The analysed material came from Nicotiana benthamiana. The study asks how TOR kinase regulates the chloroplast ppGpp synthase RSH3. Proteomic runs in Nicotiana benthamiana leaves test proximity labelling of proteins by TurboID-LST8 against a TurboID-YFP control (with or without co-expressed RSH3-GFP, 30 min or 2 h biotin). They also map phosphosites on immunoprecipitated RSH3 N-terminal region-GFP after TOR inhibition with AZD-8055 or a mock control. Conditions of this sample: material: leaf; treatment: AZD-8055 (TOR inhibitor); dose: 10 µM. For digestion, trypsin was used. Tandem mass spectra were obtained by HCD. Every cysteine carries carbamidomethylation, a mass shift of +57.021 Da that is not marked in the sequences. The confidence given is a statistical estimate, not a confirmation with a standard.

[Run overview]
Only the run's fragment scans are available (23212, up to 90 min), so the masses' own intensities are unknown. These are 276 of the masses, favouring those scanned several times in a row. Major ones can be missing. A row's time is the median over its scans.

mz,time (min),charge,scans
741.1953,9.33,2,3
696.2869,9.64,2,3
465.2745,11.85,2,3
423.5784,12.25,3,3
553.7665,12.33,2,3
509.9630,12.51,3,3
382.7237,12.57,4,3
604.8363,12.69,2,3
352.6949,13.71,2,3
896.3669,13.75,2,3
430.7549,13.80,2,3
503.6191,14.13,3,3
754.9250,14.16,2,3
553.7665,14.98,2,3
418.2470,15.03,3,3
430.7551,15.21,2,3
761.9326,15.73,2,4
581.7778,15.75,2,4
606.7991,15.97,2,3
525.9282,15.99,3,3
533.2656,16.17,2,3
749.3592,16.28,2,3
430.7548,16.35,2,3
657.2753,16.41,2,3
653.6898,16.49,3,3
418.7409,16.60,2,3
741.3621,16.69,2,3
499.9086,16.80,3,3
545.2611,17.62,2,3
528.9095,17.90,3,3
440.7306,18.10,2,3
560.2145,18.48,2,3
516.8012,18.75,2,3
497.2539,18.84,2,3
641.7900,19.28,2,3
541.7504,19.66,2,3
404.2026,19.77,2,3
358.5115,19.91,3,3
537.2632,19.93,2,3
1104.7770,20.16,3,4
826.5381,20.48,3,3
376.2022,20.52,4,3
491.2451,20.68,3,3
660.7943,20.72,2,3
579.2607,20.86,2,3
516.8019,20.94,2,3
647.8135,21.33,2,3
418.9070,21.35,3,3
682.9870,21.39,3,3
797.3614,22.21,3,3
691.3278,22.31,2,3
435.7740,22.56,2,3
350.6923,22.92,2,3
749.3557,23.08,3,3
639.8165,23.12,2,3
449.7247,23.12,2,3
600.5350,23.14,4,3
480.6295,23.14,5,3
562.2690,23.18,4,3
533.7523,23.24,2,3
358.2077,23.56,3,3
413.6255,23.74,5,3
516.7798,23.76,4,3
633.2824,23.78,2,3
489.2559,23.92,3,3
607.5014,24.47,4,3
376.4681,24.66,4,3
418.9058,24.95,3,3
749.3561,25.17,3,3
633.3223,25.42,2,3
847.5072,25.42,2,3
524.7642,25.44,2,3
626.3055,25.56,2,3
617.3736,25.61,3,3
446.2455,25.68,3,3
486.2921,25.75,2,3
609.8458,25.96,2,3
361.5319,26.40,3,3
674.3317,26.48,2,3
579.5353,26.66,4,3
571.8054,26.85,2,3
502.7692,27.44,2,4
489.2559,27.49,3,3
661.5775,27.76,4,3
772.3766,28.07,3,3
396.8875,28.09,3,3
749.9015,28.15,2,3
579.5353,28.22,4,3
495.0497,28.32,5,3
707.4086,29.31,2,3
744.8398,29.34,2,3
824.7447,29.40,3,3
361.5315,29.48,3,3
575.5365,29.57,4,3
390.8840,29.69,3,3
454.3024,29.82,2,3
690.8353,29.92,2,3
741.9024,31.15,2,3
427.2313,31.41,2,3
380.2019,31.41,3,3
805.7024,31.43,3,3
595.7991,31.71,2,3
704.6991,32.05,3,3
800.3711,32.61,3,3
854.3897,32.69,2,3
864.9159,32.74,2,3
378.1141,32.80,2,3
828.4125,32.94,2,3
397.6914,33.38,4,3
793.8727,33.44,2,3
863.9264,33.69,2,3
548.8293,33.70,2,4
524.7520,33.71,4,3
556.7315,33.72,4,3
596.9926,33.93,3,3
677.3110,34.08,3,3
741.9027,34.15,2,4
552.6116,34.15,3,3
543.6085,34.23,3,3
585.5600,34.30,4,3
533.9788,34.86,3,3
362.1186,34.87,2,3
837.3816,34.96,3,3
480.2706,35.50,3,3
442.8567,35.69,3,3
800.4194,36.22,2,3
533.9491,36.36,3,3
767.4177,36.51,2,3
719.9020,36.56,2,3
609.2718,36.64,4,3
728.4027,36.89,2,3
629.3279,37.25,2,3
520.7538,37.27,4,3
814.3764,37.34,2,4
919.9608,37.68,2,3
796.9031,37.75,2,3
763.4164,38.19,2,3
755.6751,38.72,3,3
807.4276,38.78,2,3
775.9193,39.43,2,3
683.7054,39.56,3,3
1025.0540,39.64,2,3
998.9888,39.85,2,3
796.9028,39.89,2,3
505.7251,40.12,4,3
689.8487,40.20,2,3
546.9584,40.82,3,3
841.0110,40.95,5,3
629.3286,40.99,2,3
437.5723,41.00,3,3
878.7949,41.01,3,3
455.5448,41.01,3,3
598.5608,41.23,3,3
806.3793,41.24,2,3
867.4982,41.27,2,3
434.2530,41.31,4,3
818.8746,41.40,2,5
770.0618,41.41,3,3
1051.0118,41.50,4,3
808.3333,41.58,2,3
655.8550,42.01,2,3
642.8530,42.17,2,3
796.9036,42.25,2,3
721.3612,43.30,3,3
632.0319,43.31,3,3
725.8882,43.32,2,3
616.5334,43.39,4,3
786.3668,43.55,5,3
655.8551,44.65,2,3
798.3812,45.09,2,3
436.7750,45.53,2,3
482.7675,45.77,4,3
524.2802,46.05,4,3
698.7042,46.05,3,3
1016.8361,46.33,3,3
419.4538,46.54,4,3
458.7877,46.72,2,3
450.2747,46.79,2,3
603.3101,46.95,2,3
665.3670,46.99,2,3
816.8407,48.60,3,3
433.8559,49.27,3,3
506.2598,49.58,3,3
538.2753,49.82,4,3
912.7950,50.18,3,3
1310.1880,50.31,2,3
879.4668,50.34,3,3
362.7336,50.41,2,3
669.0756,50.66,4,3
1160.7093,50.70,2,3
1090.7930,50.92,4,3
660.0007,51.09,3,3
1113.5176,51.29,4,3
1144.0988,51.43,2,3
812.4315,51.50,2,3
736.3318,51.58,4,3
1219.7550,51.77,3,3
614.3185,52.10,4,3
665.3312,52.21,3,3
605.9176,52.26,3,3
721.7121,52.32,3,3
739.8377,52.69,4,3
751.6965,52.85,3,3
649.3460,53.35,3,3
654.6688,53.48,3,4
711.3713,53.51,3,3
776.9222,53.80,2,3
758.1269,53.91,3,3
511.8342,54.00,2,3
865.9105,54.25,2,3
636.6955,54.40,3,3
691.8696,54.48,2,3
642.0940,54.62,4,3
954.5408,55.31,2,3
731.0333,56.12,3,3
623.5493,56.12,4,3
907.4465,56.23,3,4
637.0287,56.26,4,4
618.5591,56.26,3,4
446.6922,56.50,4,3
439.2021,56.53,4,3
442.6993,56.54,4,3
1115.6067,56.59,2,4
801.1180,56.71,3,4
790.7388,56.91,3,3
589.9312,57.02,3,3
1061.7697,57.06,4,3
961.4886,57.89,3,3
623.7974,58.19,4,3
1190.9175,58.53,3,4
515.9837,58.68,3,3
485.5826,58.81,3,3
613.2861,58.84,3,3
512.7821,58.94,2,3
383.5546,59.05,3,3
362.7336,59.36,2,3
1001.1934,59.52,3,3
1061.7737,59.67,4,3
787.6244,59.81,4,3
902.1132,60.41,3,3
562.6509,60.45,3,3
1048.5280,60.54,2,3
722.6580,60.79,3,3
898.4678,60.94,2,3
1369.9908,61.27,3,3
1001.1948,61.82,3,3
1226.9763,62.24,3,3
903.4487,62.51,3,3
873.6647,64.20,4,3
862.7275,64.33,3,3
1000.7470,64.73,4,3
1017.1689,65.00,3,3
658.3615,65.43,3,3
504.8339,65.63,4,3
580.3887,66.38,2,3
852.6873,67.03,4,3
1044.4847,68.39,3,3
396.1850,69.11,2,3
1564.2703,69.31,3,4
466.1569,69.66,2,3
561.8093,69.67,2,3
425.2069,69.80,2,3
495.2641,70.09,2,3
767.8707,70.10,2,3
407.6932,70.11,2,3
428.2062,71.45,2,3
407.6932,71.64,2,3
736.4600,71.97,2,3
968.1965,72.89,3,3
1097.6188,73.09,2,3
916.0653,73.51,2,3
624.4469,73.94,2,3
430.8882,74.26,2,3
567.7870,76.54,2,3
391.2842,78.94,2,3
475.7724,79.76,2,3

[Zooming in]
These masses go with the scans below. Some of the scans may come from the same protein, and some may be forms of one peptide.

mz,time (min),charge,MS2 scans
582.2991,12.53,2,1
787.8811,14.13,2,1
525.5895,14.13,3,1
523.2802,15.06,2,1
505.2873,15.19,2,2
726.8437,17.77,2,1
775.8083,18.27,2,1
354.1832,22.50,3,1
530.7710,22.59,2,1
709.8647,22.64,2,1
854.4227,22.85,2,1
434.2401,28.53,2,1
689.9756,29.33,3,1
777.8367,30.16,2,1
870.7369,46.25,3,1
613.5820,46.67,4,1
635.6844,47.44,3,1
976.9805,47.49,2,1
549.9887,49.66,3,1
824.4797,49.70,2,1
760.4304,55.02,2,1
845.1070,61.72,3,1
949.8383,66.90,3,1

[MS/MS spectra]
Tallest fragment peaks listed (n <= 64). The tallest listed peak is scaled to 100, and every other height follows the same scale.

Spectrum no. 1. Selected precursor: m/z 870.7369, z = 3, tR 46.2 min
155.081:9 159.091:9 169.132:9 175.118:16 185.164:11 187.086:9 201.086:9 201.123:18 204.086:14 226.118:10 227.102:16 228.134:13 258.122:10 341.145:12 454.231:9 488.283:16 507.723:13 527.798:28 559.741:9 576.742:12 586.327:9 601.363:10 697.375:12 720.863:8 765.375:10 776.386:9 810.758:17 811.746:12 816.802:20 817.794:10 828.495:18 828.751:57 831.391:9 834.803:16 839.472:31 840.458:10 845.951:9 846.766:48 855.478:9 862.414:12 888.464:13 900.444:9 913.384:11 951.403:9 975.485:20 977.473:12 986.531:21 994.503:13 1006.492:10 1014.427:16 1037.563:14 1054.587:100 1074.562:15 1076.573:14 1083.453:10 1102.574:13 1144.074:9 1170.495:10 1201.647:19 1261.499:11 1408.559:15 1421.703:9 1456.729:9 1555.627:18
Peptide call: TCTNHLDATSCFFPENLINNIK selected as M+1
Conf.: probable, 90%
Protein: a variant or close relative of Pectin acetylesterase (LOC104250167, A0A1U7YLV4, Nicotiana sylvestris)
Assigned peaks: y9 1054.587 | y9²⁺ 527.798 | y10 1201.647 | b13 1555.627 | y7 828.495 | b9 1014.427 | y4 488.283 | b12 1408.559 | y9-NH3 1037.563 | b9²⁺ 507.723 | internal PEN 341.145 | b8 913.384 | b11 1261.499 | b10-H2O 1083.453 | y5 601.363 | internal PENL 454.231

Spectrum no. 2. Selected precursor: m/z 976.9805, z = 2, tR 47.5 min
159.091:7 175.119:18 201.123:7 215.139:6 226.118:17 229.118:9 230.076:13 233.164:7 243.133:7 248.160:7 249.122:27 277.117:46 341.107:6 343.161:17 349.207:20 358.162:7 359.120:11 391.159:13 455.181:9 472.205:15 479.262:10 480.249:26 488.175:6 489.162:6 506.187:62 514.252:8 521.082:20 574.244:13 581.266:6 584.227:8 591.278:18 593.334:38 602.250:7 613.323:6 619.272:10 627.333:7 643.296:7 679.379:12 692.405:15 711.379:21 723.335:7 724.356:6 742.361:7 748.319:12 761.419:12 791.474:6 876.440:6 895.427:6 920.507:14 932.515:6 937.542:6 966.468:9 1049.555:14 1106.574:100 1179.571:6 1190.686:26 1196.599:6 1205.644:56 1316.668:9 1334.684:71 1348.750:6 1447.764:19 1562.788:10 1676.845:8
Peptide call: FENDIEVGEEVVLMTTK
Conf.: confident, 99%
Protein: H/ACA ribonucleoprotein complex subunit 4-like (LOC107814582, A0A1S4C2X0, Nicotiana tabacum)
Assigned peaks: y10 1106.574 | y12 1334.684 | b4 506.187 | y11 1205.644 | b2 277.117 | y5 593.334 | a2 249.122 | y4 480.249 | y3 349.207 | y13 1447.764 | a5 591.278 | internal NDI 343.161 | y6 692.405 | internal ENDI 472.205 | y8 920.507 | y9 1049.555 | b3 391.159 | internal ND 230.076 | b6 748.319 | internal END 359.120 | b5 619.272 | y14 1562.788 | internal DI 229.118 | y12-H2O 1316.668 | y15 1676.845 | internal IE 243.133 | internal DIE 358.162 | y2 248.160 | internal DI-CO 201.123 | b5-NH3 602.250 | internal END-H2O 341.107 | b4-NH3 489.162 | b4-H2O 488.175 | y7 791.474 | internal IE-CO 215.139

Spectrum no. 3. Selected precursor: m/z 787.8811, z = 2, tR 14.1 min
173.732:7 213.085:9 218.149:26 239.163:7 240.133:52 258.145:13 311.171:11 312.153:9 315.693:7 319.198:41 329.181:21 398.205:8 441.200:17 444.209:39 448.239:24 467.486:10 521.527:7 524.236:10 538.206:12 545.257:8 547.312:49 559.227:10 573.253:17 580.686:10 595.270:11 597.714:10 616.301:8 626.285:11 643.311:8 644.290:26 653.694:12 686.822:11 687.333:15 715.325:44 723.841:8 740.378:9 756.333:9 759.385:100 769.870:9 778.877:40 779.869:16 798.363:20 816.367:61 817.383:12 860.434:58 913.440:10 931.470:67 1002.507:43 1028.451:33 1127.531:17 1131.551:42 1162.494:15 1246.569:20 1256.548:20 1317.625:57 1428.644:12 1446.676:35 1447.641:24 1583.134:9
Peptide call: KEADEAATPDVETAK
Conf.: confident, 99%
Protein: H/ACA ribonucleoprotein complex subunit 4-like (LOC107814582, A0A1S4C2X0, Nicotiana tabacum)
Assigned peaks: y7 759.385 | y9 931.470 | b8 816.367 | y8 860.434 | y13 1317.625 | b2-H2O 240.133 | y5 547.312 | b7 715.325 | y10 1002.507 | y11 1131.551 | y3 319.198 | parent-H2O²⁺ 778.877 | b4 444.209 | y14 1446.676 | b10 1028.451 | y2 218.149 | b6 644.290 | y4 448.239 | b3 329.181 | b8-H2O 798.363 | b12 1256.548 | y12 1246.569 | b11 1127.531 | internal PDVE 441.200 | b5 573.253 | a7 687.333 | b2 258.145 | b14 1428.644 | b3-H2O 311.171 | b6-H2O 626.285 | b9 913.440 | b3-NH3 312.153 | internal PD 213.085 | y14²⁺ 723.841 | a5 545.257

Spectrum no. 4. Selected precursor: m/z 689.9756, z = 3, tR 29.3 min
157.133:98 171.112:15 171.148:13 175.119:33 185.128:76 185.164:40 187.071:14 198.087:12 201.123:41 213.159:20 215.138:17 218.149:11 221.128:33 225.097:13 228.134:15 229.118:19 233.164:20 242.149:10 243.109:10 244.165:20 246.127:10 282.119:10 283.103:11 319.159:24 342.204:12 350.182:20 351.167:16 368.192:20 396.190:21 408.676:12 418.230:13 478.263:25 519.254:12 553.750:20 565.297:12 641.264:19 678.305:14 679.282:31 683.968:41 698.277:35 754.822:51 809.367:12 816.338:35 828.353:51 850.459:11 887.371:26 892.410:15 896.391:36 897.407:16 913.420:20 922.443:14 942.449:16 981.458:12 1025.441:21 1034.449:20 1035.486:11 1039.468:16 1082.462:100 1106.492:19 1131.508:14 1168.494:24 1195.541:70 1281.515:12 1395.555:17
Peptide call: QNGLFINSCFAHCQSER
Conf.: confident, 99%
Protein: Pectin acetylesterase (LOC104250167, A0A1U7YLV4, Nicotiana sylvestris)
Assigned peaks: y13²⁺ 828.353 | y12²⁺ 754.822 | parent-H2O³⁺ 683.968 | y11²⁺ 698.277 | y6 816.338 | y1 175.119 | y5 679.282 | y7 887.371 | b4-NH3 396.190 | y15²⁺ 913.420 | y8 1034.449 | y10²⁺ 641.264 | y11 1395.555 | b2-H2O 225.097 | y6²⁺ 408.676 | y10 1281.515 | y4 519.254 | b3-NH3 283.103 | b3-H2O 282.119 | b2 243.109

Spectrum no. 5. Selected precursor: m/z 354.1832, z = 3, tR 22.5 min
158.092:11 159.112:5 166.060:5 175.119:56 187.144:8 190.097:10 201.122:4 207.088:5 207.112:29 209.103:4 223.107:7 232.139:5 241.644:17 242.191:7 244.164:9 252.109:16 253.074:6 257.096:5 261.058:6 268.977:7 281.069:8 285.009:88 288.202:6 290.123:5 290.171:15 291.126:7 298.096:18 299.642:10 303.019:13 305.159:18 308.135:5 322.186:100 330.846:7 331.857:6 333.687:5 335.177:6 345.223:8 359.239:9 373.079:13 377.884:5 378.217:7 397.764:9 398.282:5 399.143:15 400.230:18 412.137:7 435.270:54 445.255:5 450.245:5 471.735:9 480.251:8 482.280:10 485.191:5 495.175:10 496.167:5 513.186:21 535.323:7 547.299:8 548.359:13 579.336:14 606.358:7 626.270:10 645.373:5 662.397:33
Peptide call: TCHNLIFR
Conf.: confident, 99%
Protein: Pectin acetylesterase (LOC104250167, A0A1U7YLV4, Nicotiana sylvestris)
Assigned peaks: y2 322.186 | y1 175.119 | y3 435.270 | y5 662.397 | b4 513.186 | y2-NH3 305.159 | internal CH 298.096 | y6²⁺ 400.230 | internal HN 252.109 | b3 399.143 | y4 548.359 | y1-NH3 158.092 | b4-H2O 495.175 | b5 626.270 | y7-NH3²⁺ 471.735 | y7²⁺ 480.251 | internal CHN 412.137 | a4 485.191 | b4²⁺ 257.096 | y5-NH3 645.373

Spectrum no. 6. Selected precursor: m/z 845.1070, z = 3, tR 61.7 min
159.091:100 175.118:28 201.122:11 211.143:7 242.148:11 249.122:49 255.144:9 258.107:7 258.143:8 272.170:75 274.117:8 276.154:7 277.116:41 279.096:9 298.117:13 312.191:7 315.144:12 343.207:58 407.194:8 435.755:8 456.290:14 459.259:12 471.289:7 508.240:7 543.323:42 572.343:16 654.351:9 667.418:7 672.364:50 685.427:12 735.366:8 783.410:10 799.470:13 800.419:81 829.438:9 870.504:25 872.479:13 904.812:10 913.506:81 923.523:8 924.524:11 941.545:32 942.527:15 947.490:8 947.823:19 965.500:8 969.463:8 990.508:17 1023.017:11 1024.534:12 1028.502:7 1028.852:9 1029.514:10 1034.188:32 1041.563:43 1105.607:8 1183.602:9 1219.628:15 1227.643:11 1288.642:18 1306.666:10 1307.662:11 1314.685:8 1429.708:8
Peptide call: TPLFLLNAAYDSWQLQESLAPR
Conf.: confident, 99%
Protein: Pectin acetylesterase (LOC104250167, A0A1U7YLV4, Nicotiana sylvestris)
Assigned peaks: imm W 159.091 | y8 913.506 | y7 800.419 | y2 272.170 | y3 343.207 | y6 672.364 | y9 1041.563 | y5 543.323 | b9 941.545 | y1 175.118 | b8 870.504 | b12-H2O 1288.642 | b5 572.343 | b11 1219.628 | y4 456.290 | b7 799.470 | b6 685.427 | y9-NH3 1024.534 | b4 459.259 | internal WQ 315.144 | b9-NH3 924.524 | y10 1227.643 | internal SL 201.122 | b12 isotope 1307.662 | internal QL 242.148 | b12 1306.666 | y18-NH3²⁺ 1029.514 | y2-NH3 255.144 | internal YD 279.096 | y6-H2O 654.351 | y12 1429.708 | y11 1314.685 | internal SW 274.117 | b9-H2O 923.523 | internal QE 258.107 | b6-H2O 667.418 | internal PL 211.143 | b3 312.191

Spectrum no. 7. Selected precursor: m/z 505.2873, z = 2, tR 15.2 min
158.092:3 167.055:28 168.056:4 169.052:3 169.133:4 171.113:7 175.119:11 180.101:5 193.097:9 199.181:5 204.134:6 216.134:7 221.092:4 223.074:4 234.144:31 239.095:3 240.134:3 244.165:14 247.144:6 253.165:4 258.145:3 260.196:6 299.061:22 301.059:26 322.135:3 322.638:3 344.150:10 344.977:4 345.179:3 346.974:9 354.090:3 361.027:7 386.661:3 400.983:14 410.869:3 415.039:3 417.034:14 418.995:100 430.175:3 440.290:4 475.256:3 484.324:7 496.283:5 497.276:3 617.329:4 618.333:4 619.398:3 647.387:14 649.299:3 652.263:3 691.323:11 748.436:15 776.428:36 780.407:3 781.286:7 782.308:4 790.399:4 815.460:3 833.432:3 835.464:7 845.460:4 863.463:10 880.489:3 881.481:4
Peptide call: IRTIYESK
Conf.: probable, 95%
Protein: H/ACA ribonucleoprotein complex subunit 4-like (LOC107814582, A0A1S4C2X0, Nicotiana tabacum)
Assigned peaks: b6 776.428 | y2 234.144 | a6 748.436 | b5 647.387 | b7 863.463 | y2-H2O 216.134 | a7 835.464 | b4 484.324 | parent-H2O²⁺ 496.283 | b2-NH3 253.165 | y3-H2O 345.179

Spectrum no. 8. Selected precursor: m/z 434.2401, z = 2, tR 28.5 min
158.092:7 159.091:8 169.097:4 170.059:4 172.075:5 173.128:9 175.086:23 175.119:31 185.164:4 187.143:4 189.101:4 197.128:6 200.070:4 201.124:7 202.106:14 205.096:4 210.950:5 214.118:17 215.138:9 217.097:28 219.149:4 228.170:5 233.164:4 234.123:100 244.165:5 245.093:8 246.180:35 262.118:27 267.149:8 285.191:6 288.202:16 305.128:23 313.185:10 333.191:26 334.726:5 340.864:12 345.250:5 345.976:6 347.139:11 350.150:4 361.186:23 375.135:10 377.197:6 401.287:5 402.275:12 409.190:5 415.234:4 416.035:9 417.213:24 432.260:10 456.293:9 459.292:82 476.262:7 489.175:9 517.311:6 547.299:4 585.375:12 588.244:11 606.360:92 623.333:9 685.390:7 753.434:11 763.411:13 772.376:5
Peptide call: NFFGGVVK
Conf.: confident, 99%
Protein: Pectin acetylesterase (LOC104250167, A0A1U7YLV4, Nicotiana sylvestris)
Assigned peaks: a2 234.123 | y6 606.360 | y5 459.292 | y2 246.180 | b2 262.118 | internal FGGV 361.186 | internal GGV 214.118 | y4 402.275 | y7 753.434 | internal GGVV 313.185 | b2-NH3 245.093 | b3 409.190 | y2-H2O 228.170 | y3 345.250 | internal FG 205.096

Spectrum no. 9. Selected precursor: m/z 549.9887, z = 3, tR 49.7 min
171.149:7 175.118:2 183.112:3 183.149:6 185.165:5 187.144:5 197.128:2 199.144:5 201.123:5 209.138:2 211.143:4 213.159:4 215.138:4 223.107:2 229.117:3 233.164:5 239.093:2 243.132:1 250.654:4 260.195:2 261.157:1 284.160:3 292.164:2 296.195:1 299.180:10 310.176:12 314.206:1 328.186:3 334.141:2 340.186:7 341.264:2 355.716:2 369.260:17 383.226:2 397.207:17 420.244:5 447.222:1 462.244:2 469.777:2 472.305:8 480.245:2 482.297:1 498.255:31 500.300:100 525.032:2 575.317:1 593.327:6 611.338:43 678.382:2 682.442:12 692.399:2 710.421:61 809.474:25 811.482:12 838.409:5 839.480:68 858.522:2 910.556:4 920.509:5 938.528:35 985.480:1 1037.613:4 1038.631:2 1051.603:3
Peptide call: RVIMPLEVVLTSYK
Conf.: confident, 99%
Protein: H/ACA ribonucleoprotein complex subunit 4-like (LOC107814582, A0A1S4C2X0, Nicotiana tabacum)
Assigned peaks: b4 500.300 | b7 839.480 | y5 611.338 | y4 498.255 | y7 809.474 | y3 397.207 | b3 369.260 | y2 310.176 | a7 811.482 | b5²⁺ 299.180 | a4 472.305 | internal VV-CO 171.149 | internal PLE 340.186 | y5-H2O 593.327 | internal PL-CO 183.149 | y8-H2O 920.509 | b7²⁺ 420.244 | internal VV 199.144 | internal EV-CO 201.123 | internal VI-CO 185.165 | internal LT-CO 187.144 | internal LT 215.138 | b4²⁺ 250.654 | internal PL 211.143 | b9 1037.613 | internal VI 213.159 | internal EV 229.117 | y9 1051.603 | internal EVV 328.186 | internal LT-H2O 197.128 | a3 341.264 | y4-H2O 480.245 | y6-H2O 692.399 | y2-H2O 292.164 | b8²⁺ 469.777 | internal LE 243.132 | internal VLT-H2O 296.195 | internal VLT 314.206

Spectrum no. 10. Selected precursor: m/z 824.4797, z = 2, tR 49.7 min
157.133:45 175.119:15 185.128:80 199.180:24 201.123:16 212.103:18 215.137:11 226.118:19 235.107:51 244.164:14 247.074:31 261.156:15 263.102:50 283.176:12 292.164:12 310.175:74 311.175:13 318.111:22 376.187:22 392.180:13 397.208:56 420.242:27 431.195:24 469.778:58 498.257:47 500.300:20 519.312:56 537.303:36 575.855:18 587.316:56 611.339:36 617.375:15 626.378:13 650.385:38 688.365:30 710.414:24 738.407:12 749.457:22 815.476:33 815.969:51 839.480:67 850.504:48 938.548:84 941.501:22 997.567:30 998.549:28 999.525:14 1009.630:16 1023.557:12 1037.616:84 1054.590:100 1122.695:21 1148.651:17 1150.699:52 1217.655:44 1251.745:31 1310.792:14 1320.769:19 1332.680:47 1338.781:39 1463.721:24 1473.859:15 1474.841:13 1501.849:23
The same neutral mass as scan 9, in a different charge state and at about the same time. The peaks in common include that scan's b7, b7²⁺, b8²⁺, b9, y2, y3, y4 and y5.
Peptide call: RVIMPLEVVLTSYK
Conf.: confident, 99%
Protein: H/ACA ribonucleoprotein complex subunit 4-like (LOC107814582, A0A1S4C2X0, Nicotiana tabacum)
Assigned peaks: b8 938.548 | b9 1037.616 | y2 310.175 | b7 839.480 | b8²⁺ 469.778 | b9²⁺ 519.312 | y3 397.208 | b10 1150.699 | parent-NH3²⁺ 815.969 | y4 498.257 | b12 1338.781 | y5 611.339 | parent-H2O²⁺ 815.476 | b11 1251.745 | b7²⁺ 420.242 | y6 710.414 | b13 1501.849 | b4 500.300 | b12-H2O 1320.769 | b10²⁺ 575.855 | y10 1148.651 | b11-H2O²⁺ 617.375 | a12 1310.792 | b11²⁺ 626.378 | y2-H2O 292.164 | internal LT 215.137

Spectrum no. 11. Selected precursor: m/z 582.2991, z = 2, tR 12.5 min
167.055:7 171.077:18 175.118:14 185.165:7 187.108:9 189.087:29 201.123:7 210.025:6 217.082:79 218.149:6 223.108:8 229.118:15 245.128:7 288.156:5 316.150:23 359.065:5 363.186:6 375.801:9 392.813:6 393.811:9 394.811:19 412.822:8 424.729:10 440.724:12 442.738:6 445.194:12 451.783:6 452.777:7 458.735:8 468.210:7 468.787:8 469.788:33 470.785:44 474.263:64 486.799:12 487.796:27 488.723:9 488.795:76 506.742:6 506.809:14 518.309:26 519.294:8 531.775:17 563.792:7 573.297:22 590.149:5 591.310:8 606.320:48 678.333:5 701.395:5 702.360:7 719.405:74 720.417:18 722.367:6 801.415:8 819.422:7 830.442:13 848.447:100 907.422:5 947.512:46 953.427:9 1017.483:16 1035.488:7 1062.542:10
Peptide call: TDVELSRSEK
Conf.: confident, 99%
Protein: H/ACA ribonucleoprotein complex subunit 4-like (LOC107814582, A0A1S4C2X0, Nicotiana tabacum)
Assigned peaks: y7 848.447 | b2 217.082 | y6 719.405 | y8²⁺ 474.263 | y5 606.320 | y8 947.512 | a2 189.087 | b3 316.150 | parent-H2O²⁺ 573.297 | y9²⁺ 531.775 | b9 1017.483 | internal VE 229.118 | y7-H2O 830.442 | b4 445.194 | y7²⁺ 424.729 | y9 1062.542 | b7 801.415 | y4 519.294 | internal LS 201.123 | y3 363.186 | a3 288.156 | y6-H2O 701.395

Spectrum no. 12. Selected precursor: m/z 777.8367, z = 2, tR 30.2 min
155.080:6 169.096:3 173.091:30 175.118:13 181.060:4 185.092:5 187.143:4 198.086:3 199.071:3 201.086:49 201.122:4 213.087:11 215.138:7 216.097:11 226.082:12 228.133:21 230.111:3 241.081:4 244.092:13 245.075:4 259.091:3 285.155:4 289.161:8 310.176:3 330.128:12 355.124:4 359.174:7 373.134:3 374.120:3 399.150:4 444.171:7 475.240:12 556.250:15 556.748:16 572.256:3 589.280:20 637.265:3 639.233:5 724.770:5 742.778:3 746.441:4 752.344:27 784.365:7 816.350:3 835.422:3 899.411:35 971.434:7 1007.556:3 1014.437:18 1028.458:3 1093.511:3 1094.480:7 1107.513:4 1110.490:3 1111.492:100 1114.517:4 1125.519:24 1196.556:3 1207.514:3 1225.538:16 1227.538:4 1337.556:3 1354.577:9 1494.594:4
Peptide call: AEENPDFYNWNR
Conf.: confident, 99%
Protein: Pectin acetylesterase (LOC104250167, A0A1U7YLV4, Nicotiana sylvestris)
Assigned peaks: y8 1111.492 | b2 201.086 | y6 899.411 | a2 173.091 | y5 752.344 | y4 589.280 | y7 1014.437 | y9 1225.538 | y8²⁺ isotope 556.748 | y8²⁺ 556.250 | y1 175.118 | internal EN 244.092 | b3 330.128 | y3 475.240 | internal EN-H2O 226.082 | internal PD 213.087 | internal EN-CO 216.097 | y10 1354.577 | y2 289.161 | b4 444.171 | internal PD-CO 185.092 | internal EE-H2O 241.081 | internal EEN-H2O 355.124 | internal EEN 373.134 | y9-H2O 1207.514 | internal EE 259.091 | y4-NH3 572.256 | y10-NH3 1337.556

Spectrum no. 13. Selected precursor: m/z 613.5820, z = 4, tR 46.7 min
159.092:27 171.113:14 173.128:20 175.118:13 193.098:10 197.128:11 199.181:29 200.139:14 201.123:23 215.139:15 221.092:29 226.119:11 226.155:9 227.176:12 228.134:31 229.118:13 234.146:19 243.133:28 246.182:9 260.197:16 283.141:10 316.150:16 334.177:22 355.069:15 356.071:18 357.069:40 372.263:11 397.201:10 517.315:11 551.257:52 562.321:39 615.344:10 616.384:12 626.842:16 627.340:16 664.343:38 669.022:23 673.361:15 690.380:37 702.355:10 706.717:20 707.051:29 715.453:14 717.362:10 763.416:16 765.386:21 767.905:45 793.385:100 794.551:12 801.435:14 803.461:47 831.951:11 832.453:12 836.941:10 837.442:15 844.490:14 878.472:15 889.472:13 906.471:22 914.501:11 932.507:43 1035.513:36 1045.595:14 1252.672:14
Peptide call: YGILNLDKPANPSSHEVVAWIK
Conf.: confident, 99%
Protein: H/ACA ribonucleoprotein complex subunit 4-like (LOC107814582, A0A1S4C2X0, Nicotiana tabacum)
Assigned peaks: y14²⁺ 767.905 | b2 221.092 | y19³⁺ isotope 707.051 | imm W 159.092 | y18³⁺ 669.022 | b3 334.177 | y19³⁺ 706.717 | y21³⁺ 763.416 | y11²⁺ isotope 627.340 | y11²⁺ 626.842 | y2 260.197 | y7 844.490 | y6 715.453 | y11 1252.672 | y16²⁺ 889.472 | y5 616.384 | y15²⁺ isotope 832.453 | y4 517.315 | y15²⁺ 831.951 | a2 193.098 | internal PAN 283.141

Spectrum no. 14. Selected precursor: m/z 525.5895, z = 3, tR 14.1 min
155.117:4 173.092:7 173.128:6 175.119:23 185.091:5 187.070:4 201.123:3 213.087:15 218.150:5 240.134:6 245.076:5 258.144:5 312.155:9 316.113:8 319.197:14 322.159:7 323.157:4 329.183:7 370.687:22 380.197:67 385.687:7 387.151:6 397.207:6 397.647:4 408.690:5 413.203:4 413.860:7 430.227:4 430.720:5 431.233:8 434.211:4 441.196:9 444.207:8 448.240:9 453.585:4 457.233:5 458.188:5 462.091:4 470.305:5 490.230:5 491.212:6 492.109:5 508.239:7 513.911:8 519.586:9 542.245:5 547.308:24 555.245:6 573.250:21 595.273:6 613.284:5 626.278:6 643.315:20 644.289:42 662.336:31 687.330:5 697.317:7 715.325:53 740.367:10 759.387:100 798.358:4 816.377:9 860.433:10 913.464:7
The same neutral mass as scan 3, in a different charge state and at about the same time. Recurring here: that scan's b7, b8, y2, y3, y4, y5, y7 and y8.
Peptide call: KEADEAATPDVETAK
Conf.: confident, 99%
Protein: H/ACA ribonucleoprotein complex subunit 4-like (LOC107814582, A0A1S4C2X0, Nicotiana tabacum)
Assigned peaks: y7 759.387 | y7²⁺ 380.197 | b7 715.325 | b6 644.289 | y6 662.336 | y5 547.308 | b5 573.250 | internal PD 213.087 | y3 319.197 | y8 860.433 | y4 448.240 | b8 816.377 | parent-H2O³⁺ 519.586 | b3-NH3 312.155 | internal PDVE 441.196 | b4 444.207 | internal EAD 316.113 | y9-H2O 913.464 | b7-H2O 697.317 | b3 329.183 | internal AT 173.092 | b6-H2O 626.278 | internal ADEA 387.151 | b5-H2O 555.245 | b2-H2O 240.134 | internal PDVETA 613.284 | y2 218.150 | y8²⁺ 430.720 | a7 687.330 | b8²⁺ 408.690 | b2 258.144 | y9-H2O²⁺ 457.233 | internal PDVET 542.245 | internal DE 245.076 | internal PD-CO 185.091 | b8-H2O 798.358 | y6-NH3²⁺ 323.157 | internal AD 187.070 | y4-H2O 430.227 | internal TPDV 413.203 | y2-NH3 201.123

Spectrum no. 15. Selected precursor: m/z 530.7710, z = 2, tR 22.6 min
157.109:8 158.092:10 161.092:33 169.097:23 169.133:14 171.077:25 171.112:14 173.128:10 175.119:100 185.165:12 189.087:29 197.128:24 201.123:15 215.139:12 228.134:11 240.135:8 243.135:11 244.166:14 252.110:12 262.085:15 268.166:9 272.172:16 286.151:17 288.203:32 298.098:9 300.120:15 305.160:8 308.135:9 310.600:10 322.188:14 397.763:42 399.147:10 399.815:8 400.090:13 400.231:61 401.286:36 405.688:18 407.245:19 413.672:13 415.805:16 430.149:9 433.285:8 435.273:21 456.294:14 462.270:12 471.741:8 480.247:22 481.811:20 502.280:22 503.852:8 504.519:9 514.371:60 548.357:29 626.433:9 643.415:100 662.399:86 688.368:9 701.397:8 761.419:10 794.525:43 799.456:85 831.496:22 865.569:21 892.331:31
The same neutral mass as scan 5, at another charge and at about the same time. Recurring here: that scan's b3, y1, y2, y3, y4, y5, y6²⁺ and y7²⁺.
Peptide call: TCHNLIFR
Conf.: confident, 99%
Protein: Pectin acetylesterase (LOC104250167, A0A1U7YLV4, Nicotiana sylvestris)
Assigned peaks: y1 175.119 | y5 662.399 | y6 799.456 | y6²⁺ 400.231 | y4 548.357 | y7²⁺ 480.247 | y3 435.273 | b2 262.085 | y2 322.188 | y1-NH3 158.092 | b3 399.147 | y1-H2O 157.109 | y7-NH3²⁺ 471.741 | y2-NH3 305.160

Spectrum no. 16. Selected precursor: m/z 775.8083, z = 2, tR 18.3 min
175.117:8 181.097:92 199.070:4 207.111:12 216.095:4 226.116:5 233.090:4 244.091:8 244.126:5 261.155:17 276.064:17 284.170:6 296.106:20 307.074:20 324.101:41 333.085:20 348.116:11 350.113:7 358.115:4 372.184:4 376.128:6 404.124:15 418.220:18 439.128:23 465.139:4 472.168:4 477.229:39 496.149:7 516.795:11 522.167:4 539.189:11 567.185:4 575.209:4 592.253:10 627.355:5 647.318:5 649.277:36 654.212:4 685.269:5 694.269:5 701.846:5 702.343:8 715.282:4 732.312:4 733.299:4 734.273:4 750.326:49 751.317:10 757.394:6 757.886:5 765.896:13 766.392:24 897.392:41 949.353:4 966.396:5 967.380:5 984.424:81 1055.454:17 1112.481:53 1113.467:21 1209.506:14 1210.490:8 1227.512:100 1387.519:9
Peptide call: YCDGASFTGDSENK
Conf.: confident, 99%
Protein: Pectin acetylesterase (LOC104250167, A0A1U7YLV4, Nicotiana sylvestris) (or a close relative)
Assigned peaks: y12 1227.512 | y9 984.424 | y11 1112.481 | y7 750.326 | b2 324.101 | y8 897.392 | y4 477.229 | y6 649.277 | b3 439.128 | internal CDG 333.085 | a2 296.106 | internal CD 276.064 | y2 261.155 | y10 1055.454 | internal CDGA 404.124 | y12-H2O 1209.506 | a5 539.189 | y5 592.253 | internal EN 244.091 | y12-NH3 1210.490 | b4 496.149 | y13-H2O²⁺ 685.269 | y13²⁺ 694.269 | y2-NH3 244.126 | y7-NH3 733.299 | y3-H2O 372.184 | y7-H2O 732.312 | b5 567.185 | b6 654.212

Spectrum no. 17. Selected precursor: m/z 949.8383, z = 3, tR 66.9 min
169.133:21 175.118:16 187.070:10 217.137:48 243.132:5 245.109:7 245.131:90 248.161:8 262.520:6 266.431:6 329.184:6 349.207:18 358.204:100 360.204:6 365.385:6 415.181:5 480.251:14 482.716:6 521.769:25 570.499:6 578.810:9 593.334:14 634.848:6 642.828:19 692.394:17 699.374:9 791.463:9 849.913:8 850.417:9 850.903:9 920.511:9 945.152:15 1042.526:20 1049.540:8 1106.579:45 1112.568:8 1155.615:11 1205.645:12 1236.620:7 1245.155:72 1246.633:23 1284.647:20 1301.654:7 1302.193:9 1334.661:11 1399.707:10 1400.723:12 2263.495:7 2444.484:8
Peptide call: LMIPGLLRFENDIEVGEEVVLMTTK selected as M+1
Conf.: likely, 80%
Alternatives: LMIPGLLRFEN(deam)DIEVGEEVVLMTTK (unlikely, 15%)
The extra dalton could be deamidation or an isotope peak.
Protein: H/ACA ribonucleoprotein complex subunit 4-like (LOC107814582, A0A1S4C2X0, Nicotiana tabacum)
Assigned peaks (top candidate): b2 245.131 | y22²⁺ 1245.155 | a2 217.137 | y10 1106.579 | y3 349.207 | y6 692.394 | y4 480.251 | y5 593.334 | y11 1205.645 | y12 1334.661 | internal GE 187.070 | y7 791.463 | y8 920.511 | y2 248.161 | y9 1049.540 | y22-NH3²⁺ 1236.620 | internal IE 243.132 | internal EVGE 415.181

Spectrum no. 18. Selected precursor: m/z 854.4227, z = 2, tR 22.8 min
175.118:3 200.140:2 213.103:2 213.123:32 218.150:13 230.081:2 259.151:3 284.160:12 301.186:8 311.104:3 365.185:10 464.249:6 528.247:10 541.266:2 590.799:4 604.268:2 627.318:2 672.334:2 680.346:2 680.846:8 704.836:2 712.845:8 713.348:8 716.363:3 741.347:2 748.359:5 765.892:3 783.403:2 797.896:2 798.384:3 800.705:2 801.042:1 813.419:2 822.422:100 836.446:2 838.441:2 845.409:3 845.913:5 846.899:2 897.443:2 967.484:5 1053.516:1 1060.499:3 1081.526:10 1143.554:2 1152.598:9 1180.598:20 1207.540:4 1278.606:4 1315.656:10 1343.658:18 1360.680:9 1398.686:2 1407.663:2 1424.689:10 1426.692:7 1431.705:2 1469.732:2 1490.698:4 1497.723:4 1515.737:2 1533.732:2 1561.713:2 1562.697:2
Peptide call: (ac)-AVAPTAREENVYM(ox)AK
Conf.: confident, 99%
Protein: 14-3-3-like protein C (P93343, Nicotiana tabacum)
Assigned peaks: parent-CH4SO²⁺ 822.422 | b2 213.123 | b11 1180.598 | b12 1343.658 | y2 218.150 | b3 284.160 | y12 1424.689 | b10 1081.526 | y3 365.185 | y4 528.247 | a12 1315.656 | a11 1152.598 | y12-CH4SO 1360.680 | y3-CH4SO 301.186 | y12²⁺ isotope 713.348 | y12²⁺ 712.845 | y12-CH4SO²⁺ 680.846 | b13-CH4SO 1426.692 | b5-H2O 464.249 | y13²⁺ 748.359 | parent-NH3²⁺ 845.913 | b9 967.484 | b13 1490.698 | b14-CH4SO 1497.723 | b11²⁺ 590.799 | y13-CH4SO²⁺ 716.363 | parent-H2O²⁺ 845.409 | internal YM(ox) 311.104 | b8 838.441 | y14²⁺ 797.896 | y12-NH3 1407.663 | b10²⁺ 541.266 | b12²⁺ 672.334 | y2-H2O 200.140 | y5 627.318

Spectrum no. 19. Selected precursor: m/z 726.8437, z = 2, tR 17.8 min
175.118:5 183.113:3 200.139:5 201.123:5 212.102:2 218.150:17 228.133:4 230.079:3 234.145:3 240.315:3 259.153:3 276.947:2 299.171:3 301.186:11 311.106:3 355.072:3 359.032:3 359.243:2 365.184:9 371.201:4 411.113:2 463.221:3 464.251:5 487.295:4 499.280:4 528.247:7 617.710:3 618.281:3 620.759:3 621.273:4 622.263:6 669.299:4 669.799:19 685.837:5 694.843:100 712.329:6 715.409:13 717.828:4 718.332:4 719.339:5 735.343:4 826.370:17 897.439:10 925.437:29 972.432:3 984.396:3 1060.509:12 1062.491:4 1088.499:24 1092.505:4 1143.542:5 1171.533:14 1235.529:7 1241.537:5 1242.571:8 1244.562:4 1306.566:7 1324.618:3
Peptide call: (ac)-ASPREENVYM(ox)AK
Conf.: confident, 99%
Protein: a variant or close relative of 14-3-3-like protein C (P93343, Nicotiana tabacum)
Assigned peaks: parent-CH4SO²⁺ 694.843 | b8 925.437 | b9 1088.499 | y2 218.150 | b7 826.370 | b10-CH4SO 1171.533 | a9 1060.509 | y3-CH4SO 301.186 | a8 897.439 | y3 365.184 | b11-CH4SO 1242.571 | y4 528.247 | b11 1306.566 | b10 1235.529 | b6 712.329 | y2-NH3 201.123 | y4-CH4SO 464.251 | y2-H2O 200.139 | parent-NH3²⁺ 718.332 | parent-H2O²⁺ 717.828 | b8²⁺ 463.221

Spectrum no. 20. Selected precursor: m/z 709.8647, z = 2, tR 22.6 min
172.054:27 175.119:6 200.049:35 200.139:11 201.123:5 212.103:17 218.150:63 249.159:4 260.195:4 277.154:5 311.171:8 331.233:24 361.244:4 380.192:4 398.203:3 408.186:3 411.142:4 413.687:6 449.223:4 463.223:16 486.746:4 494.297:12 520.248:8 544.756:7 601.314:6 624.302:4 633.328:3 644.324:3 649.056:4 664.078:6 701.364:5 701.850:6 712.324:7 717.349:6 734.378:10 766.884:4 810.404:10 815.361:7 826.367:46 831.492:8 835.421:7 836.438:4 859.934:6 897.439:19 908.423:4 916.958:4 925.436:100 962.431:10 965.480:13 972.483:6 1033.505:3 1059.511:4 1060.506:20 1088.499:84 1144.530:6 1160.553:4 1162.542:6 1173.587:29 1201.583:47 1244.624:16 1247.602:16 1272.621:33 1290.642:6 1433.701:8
Peptide call: (ac)-ASPREENVYLAK
Conf.: confident, 99%
Protein: a variant or close relative of 14-3-3-like protein C (P93343, Nicotiana tabacum)
Assigned peaks: b8 925.436 | b9 1088.499 | y2 218.150 | b10 1201.583 | b7 826.367 | b11 1272.621 | a10 1173.587 | y3 331.233 | a9 1060.506 | a8 897.439 | a11 1244.624 | b8²⁺ 463.223 | y4 494.297 | y2-H2O 200.139 | b9²⁺ 544.756 | b6 712.324 | b7²⁺ 413.687 | y10-NH3²⁺ 601.314 | y2-NH3 201.123 | internal YL 277.154 | internal YL-CO 249.159

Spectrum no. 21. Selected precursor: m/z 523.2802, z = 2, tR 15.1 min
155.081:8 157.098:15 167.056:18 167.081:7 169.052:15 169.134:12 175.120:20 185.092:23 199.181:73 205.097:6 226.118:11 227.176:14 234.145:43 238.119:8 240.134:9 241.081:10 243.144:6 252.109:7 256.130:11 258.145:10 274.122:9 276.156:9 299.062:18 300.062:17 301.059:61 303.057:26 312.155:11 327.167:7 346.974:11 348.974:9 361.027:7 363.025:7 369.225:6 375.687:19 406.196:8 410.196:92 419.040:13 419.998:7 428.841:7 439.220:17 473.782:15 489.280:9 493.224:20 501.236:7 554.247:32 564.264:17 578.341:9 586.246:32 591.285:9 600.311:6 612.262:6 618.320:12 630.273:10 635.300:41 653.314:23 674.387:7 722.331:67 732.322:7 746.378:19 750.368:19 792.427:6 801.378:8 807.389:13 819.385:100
Peptide call: LIPSAASGDSK
Conf.: confident, 99%
Protein: 14-3-3-like protein C (P93343, Nicotiana tabacum)
Assigned peaks: y9 819.385 | y9²⁺ 410.196 | a2 199.181 | y8 722.331 | y2 234.145 | y7 635.300 | internal PS 185.092 | y5 493.224 | y6 564.264 | internal PS-CO 157.098 | b2 227.176 | internal PSA 256.130 | y6-NH3²⁺ 274.122 | internal PSA-H2O 238.119 | y9-H2O 801.378 | y4 406.196 | internal PSAA 327.167 | internal PS-H2O 167.081

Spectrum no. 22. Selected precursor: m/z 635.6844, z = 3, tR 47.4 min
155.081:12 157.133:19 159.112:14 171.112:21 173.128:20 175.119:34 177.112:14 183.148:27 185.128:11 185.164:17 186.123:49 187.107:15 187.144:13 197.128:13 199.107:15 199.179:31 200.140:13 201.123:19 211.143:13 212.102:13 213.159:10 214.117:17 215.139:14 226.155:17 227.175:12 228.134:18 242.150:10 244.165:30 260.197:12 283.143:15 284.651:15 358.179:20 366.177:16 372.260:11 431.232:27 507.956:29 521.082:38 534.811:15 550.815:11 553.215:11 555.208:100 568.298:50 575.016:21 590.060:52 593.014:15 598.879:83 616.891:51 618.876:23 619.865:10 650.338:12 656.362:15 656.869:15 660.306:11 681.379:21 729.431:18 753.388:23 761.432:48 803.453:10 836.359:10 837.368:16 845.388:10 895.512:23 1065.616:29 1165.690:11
Peptide call: AGGPTPLM(ox)VGLTLIHGAGAR
Conf.: probable, 90%
Protein: Pectin acetylesterase (LOC104250167, A0A1U7YLV4, Nicotiana sylvestris)
Assigned peaks: y6 568.298 | y15²⁺ 761.432 | y1 175.119 | y11 1065.616 | y5 431.232 | y9 895.512 | y7 681.379 | internal PLM(ox) 358.179 | y15-CH4SO²⁺ 729.431 | b5-H2O 366.177 | y6²⁺ 284.651 | y13²⁺ isotope 656.869 | b4 283.143 | y13²⁺ 656.362 | internal GGP 212.102

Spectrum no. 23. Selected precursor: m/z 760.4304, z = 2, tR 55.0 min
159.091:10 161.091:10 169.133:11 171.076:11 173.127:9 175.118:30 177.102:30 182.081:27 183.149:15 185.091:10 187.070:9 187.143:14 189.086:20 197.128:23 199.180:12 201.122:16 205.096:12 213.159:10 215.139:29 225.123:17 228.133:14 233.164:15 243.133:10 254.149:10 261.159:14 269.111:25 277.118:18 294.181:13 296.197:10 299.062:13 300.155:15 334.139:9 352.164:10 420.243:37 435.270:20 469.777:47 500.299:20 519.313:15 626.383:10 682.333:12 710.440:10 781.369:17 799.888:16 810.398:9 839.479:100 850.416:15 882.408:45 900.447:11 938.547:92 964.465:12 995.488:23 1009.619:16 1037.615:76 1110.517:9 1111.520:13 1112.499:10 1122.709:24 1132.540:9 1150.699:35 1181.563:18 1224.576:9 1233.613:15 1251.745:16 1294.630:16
Against scan 9, this peptide measures about 128.10 Da lighter. The peaks in common include that scan's b4, b7, b7²⁺, b8²⁺ and b9. Moved by the same mass: scan 9's y2 to 182.081 (y1 here), y3 to 269.111 (y2 here).
Peptide call: RVIMPLEVVLTSY
Conf.: confident, 99%
Protein: H/ACA ribonucleoprotein complex subunit 4-like (LOC107814582, A0A1S4C2X0, Nicotiana tabacum)
Assigned peaks: b7 839.479 | b8 938.547 | b9 1037.615 | b8²⁺ 469.777 | b7²⁺ 420.243 | b10 1150.699 | y1 182.081 | y2 269.111 | a10 1122.709 | b4 500.299 | b11 1251.745 | a9 1009.619 | b9²⁺ 519.313 | b11²⁺ 626.383 | b6 710.440

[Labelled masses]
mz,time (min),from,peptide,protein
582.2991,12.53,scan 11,TDVELSRSEK,H/ACA ribonucleoprotein complex subunit 4-like (A0A1S4C2X0)
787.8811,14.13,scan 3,KEADEAATPDVETAK,H/ACA ribonucleoprotein complex subunit 4-like (A0A1S4C2X0)
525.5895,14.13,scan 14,KEADEAATPDVETAK,H/ACA ribonucleoprotein complex subunit 4-like (A0A1S4C2X0)
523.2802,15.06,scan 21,LIPSAASGDSK,14-3-3-like protein C (P93343)
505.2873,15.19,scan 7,IRTIYESK,H/ACA ribonucleoprotein complex subunit 4-like (A0A1S4C2X0)
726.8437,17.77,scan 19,(ac)-ASPREENVYM(ox)AK,a variant or close relative of 14-3-3-like protein C (P93343)
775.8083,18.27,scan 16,YCDGASFTGDSENK,Pectin acetylesterase (A0A1U7YLV4) (or a close relative)
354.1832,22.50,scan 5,TCHNLIFR,Pectin acetylesterase (A0A1U7YLV4)
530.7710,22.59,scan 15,TCHNLIFR,Pectin acetylesterase (A0A1U7YLV4)
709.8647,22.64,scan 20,(ac)-ASPREENVYLAK,a variant or close relative of 14-3-3-like protein C (P93343)
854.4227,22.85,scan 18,(ac)-AVAPTAREENVYM(ox)AK,14-3-3-like protein C (P93343)
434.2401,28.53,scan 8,NFFGGVVK,Pectin acetylesterase (A0A1U7YLV4)
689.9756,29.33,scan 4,QNGLFINSCFAHCQSER,Pectin acetylesterase (A0A1U7YLV4)
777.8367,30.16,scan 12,AEENPDFYNWNR,Pectin acetylesterase (A0A1U7YLV4)
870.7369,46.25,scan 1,TCTNHLDATSCFFPENLINNIK selected as M+1,a variant or close relative of Pectin acetylesterase (A0A1U7YLV4)
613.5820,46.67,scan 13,YGILNLDKPANPSSHEVVAWIK,H/ACA ribonucleoprotein complex subunit 4-like (A0A1S4C2X0)
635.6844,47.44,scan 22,AGGPTPLM(ox)VGLTLIHGAGAR,Pectin acetylesterase (A0A1U7YLV4)
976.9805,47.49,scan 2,FENDIEVGEEVVLMTTK,H/ACA ribonucleoprotein complex subunit 4-like (A0A1S4C2X0)
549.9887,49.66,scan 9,RVIMPLEVVLTSYK,H/ACA ribonucleoprotein complex subunit 4-like (A0A1S4C2X0)
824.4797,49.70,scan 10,RVIMPLEVVLTSYK,H/ACA ribonucleoprotein complex subunit 4-like (A0A1S4C2X0)
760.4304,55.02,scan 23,RVIMPLEVVLTSY,H/ACA ribonucleoprotein complex subunit 4-like (A0A1S4C2X0)
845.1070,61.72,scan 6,TPLFLLNAAYDSWQLQESLAPR,Pectin acetylesterase (A0A1U7YLV4)
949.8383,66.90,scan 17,LMIPGLLRFENDIEVGEEVVLMTTK selected as M+1 (uncertain),H/ACA ribonucleoprotein complex subunit 4-like (A0A1S4C2X0)

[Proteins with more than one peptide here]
- Scans 1, 4, 5, 6, 8, 12, 15, 16 and 22: 8 peptides of Pectin acetylesterase (LOC104250167, A0A1U7YLV4, Nicotiana sylvestris) or of its close relatives.
- Scans 2, 3, 7, 9, 10, 11, 13, 14, 17 and 23: 8 peptides of H/ACA ribonucleoprotein complex subunit 4-like (LOC107814582, A0A1S4C2X0, Nicotiana tabacum). These scans cover residues 2-11, 95-116, 202-209, 290-303, 321-345 and 520-534 of its 601 residues.
- Scans 18, 19, 20 and 21: 4 peptides of 14-3-3-like protein C (P93343, Nicotiana tabacum) or of its close relatives.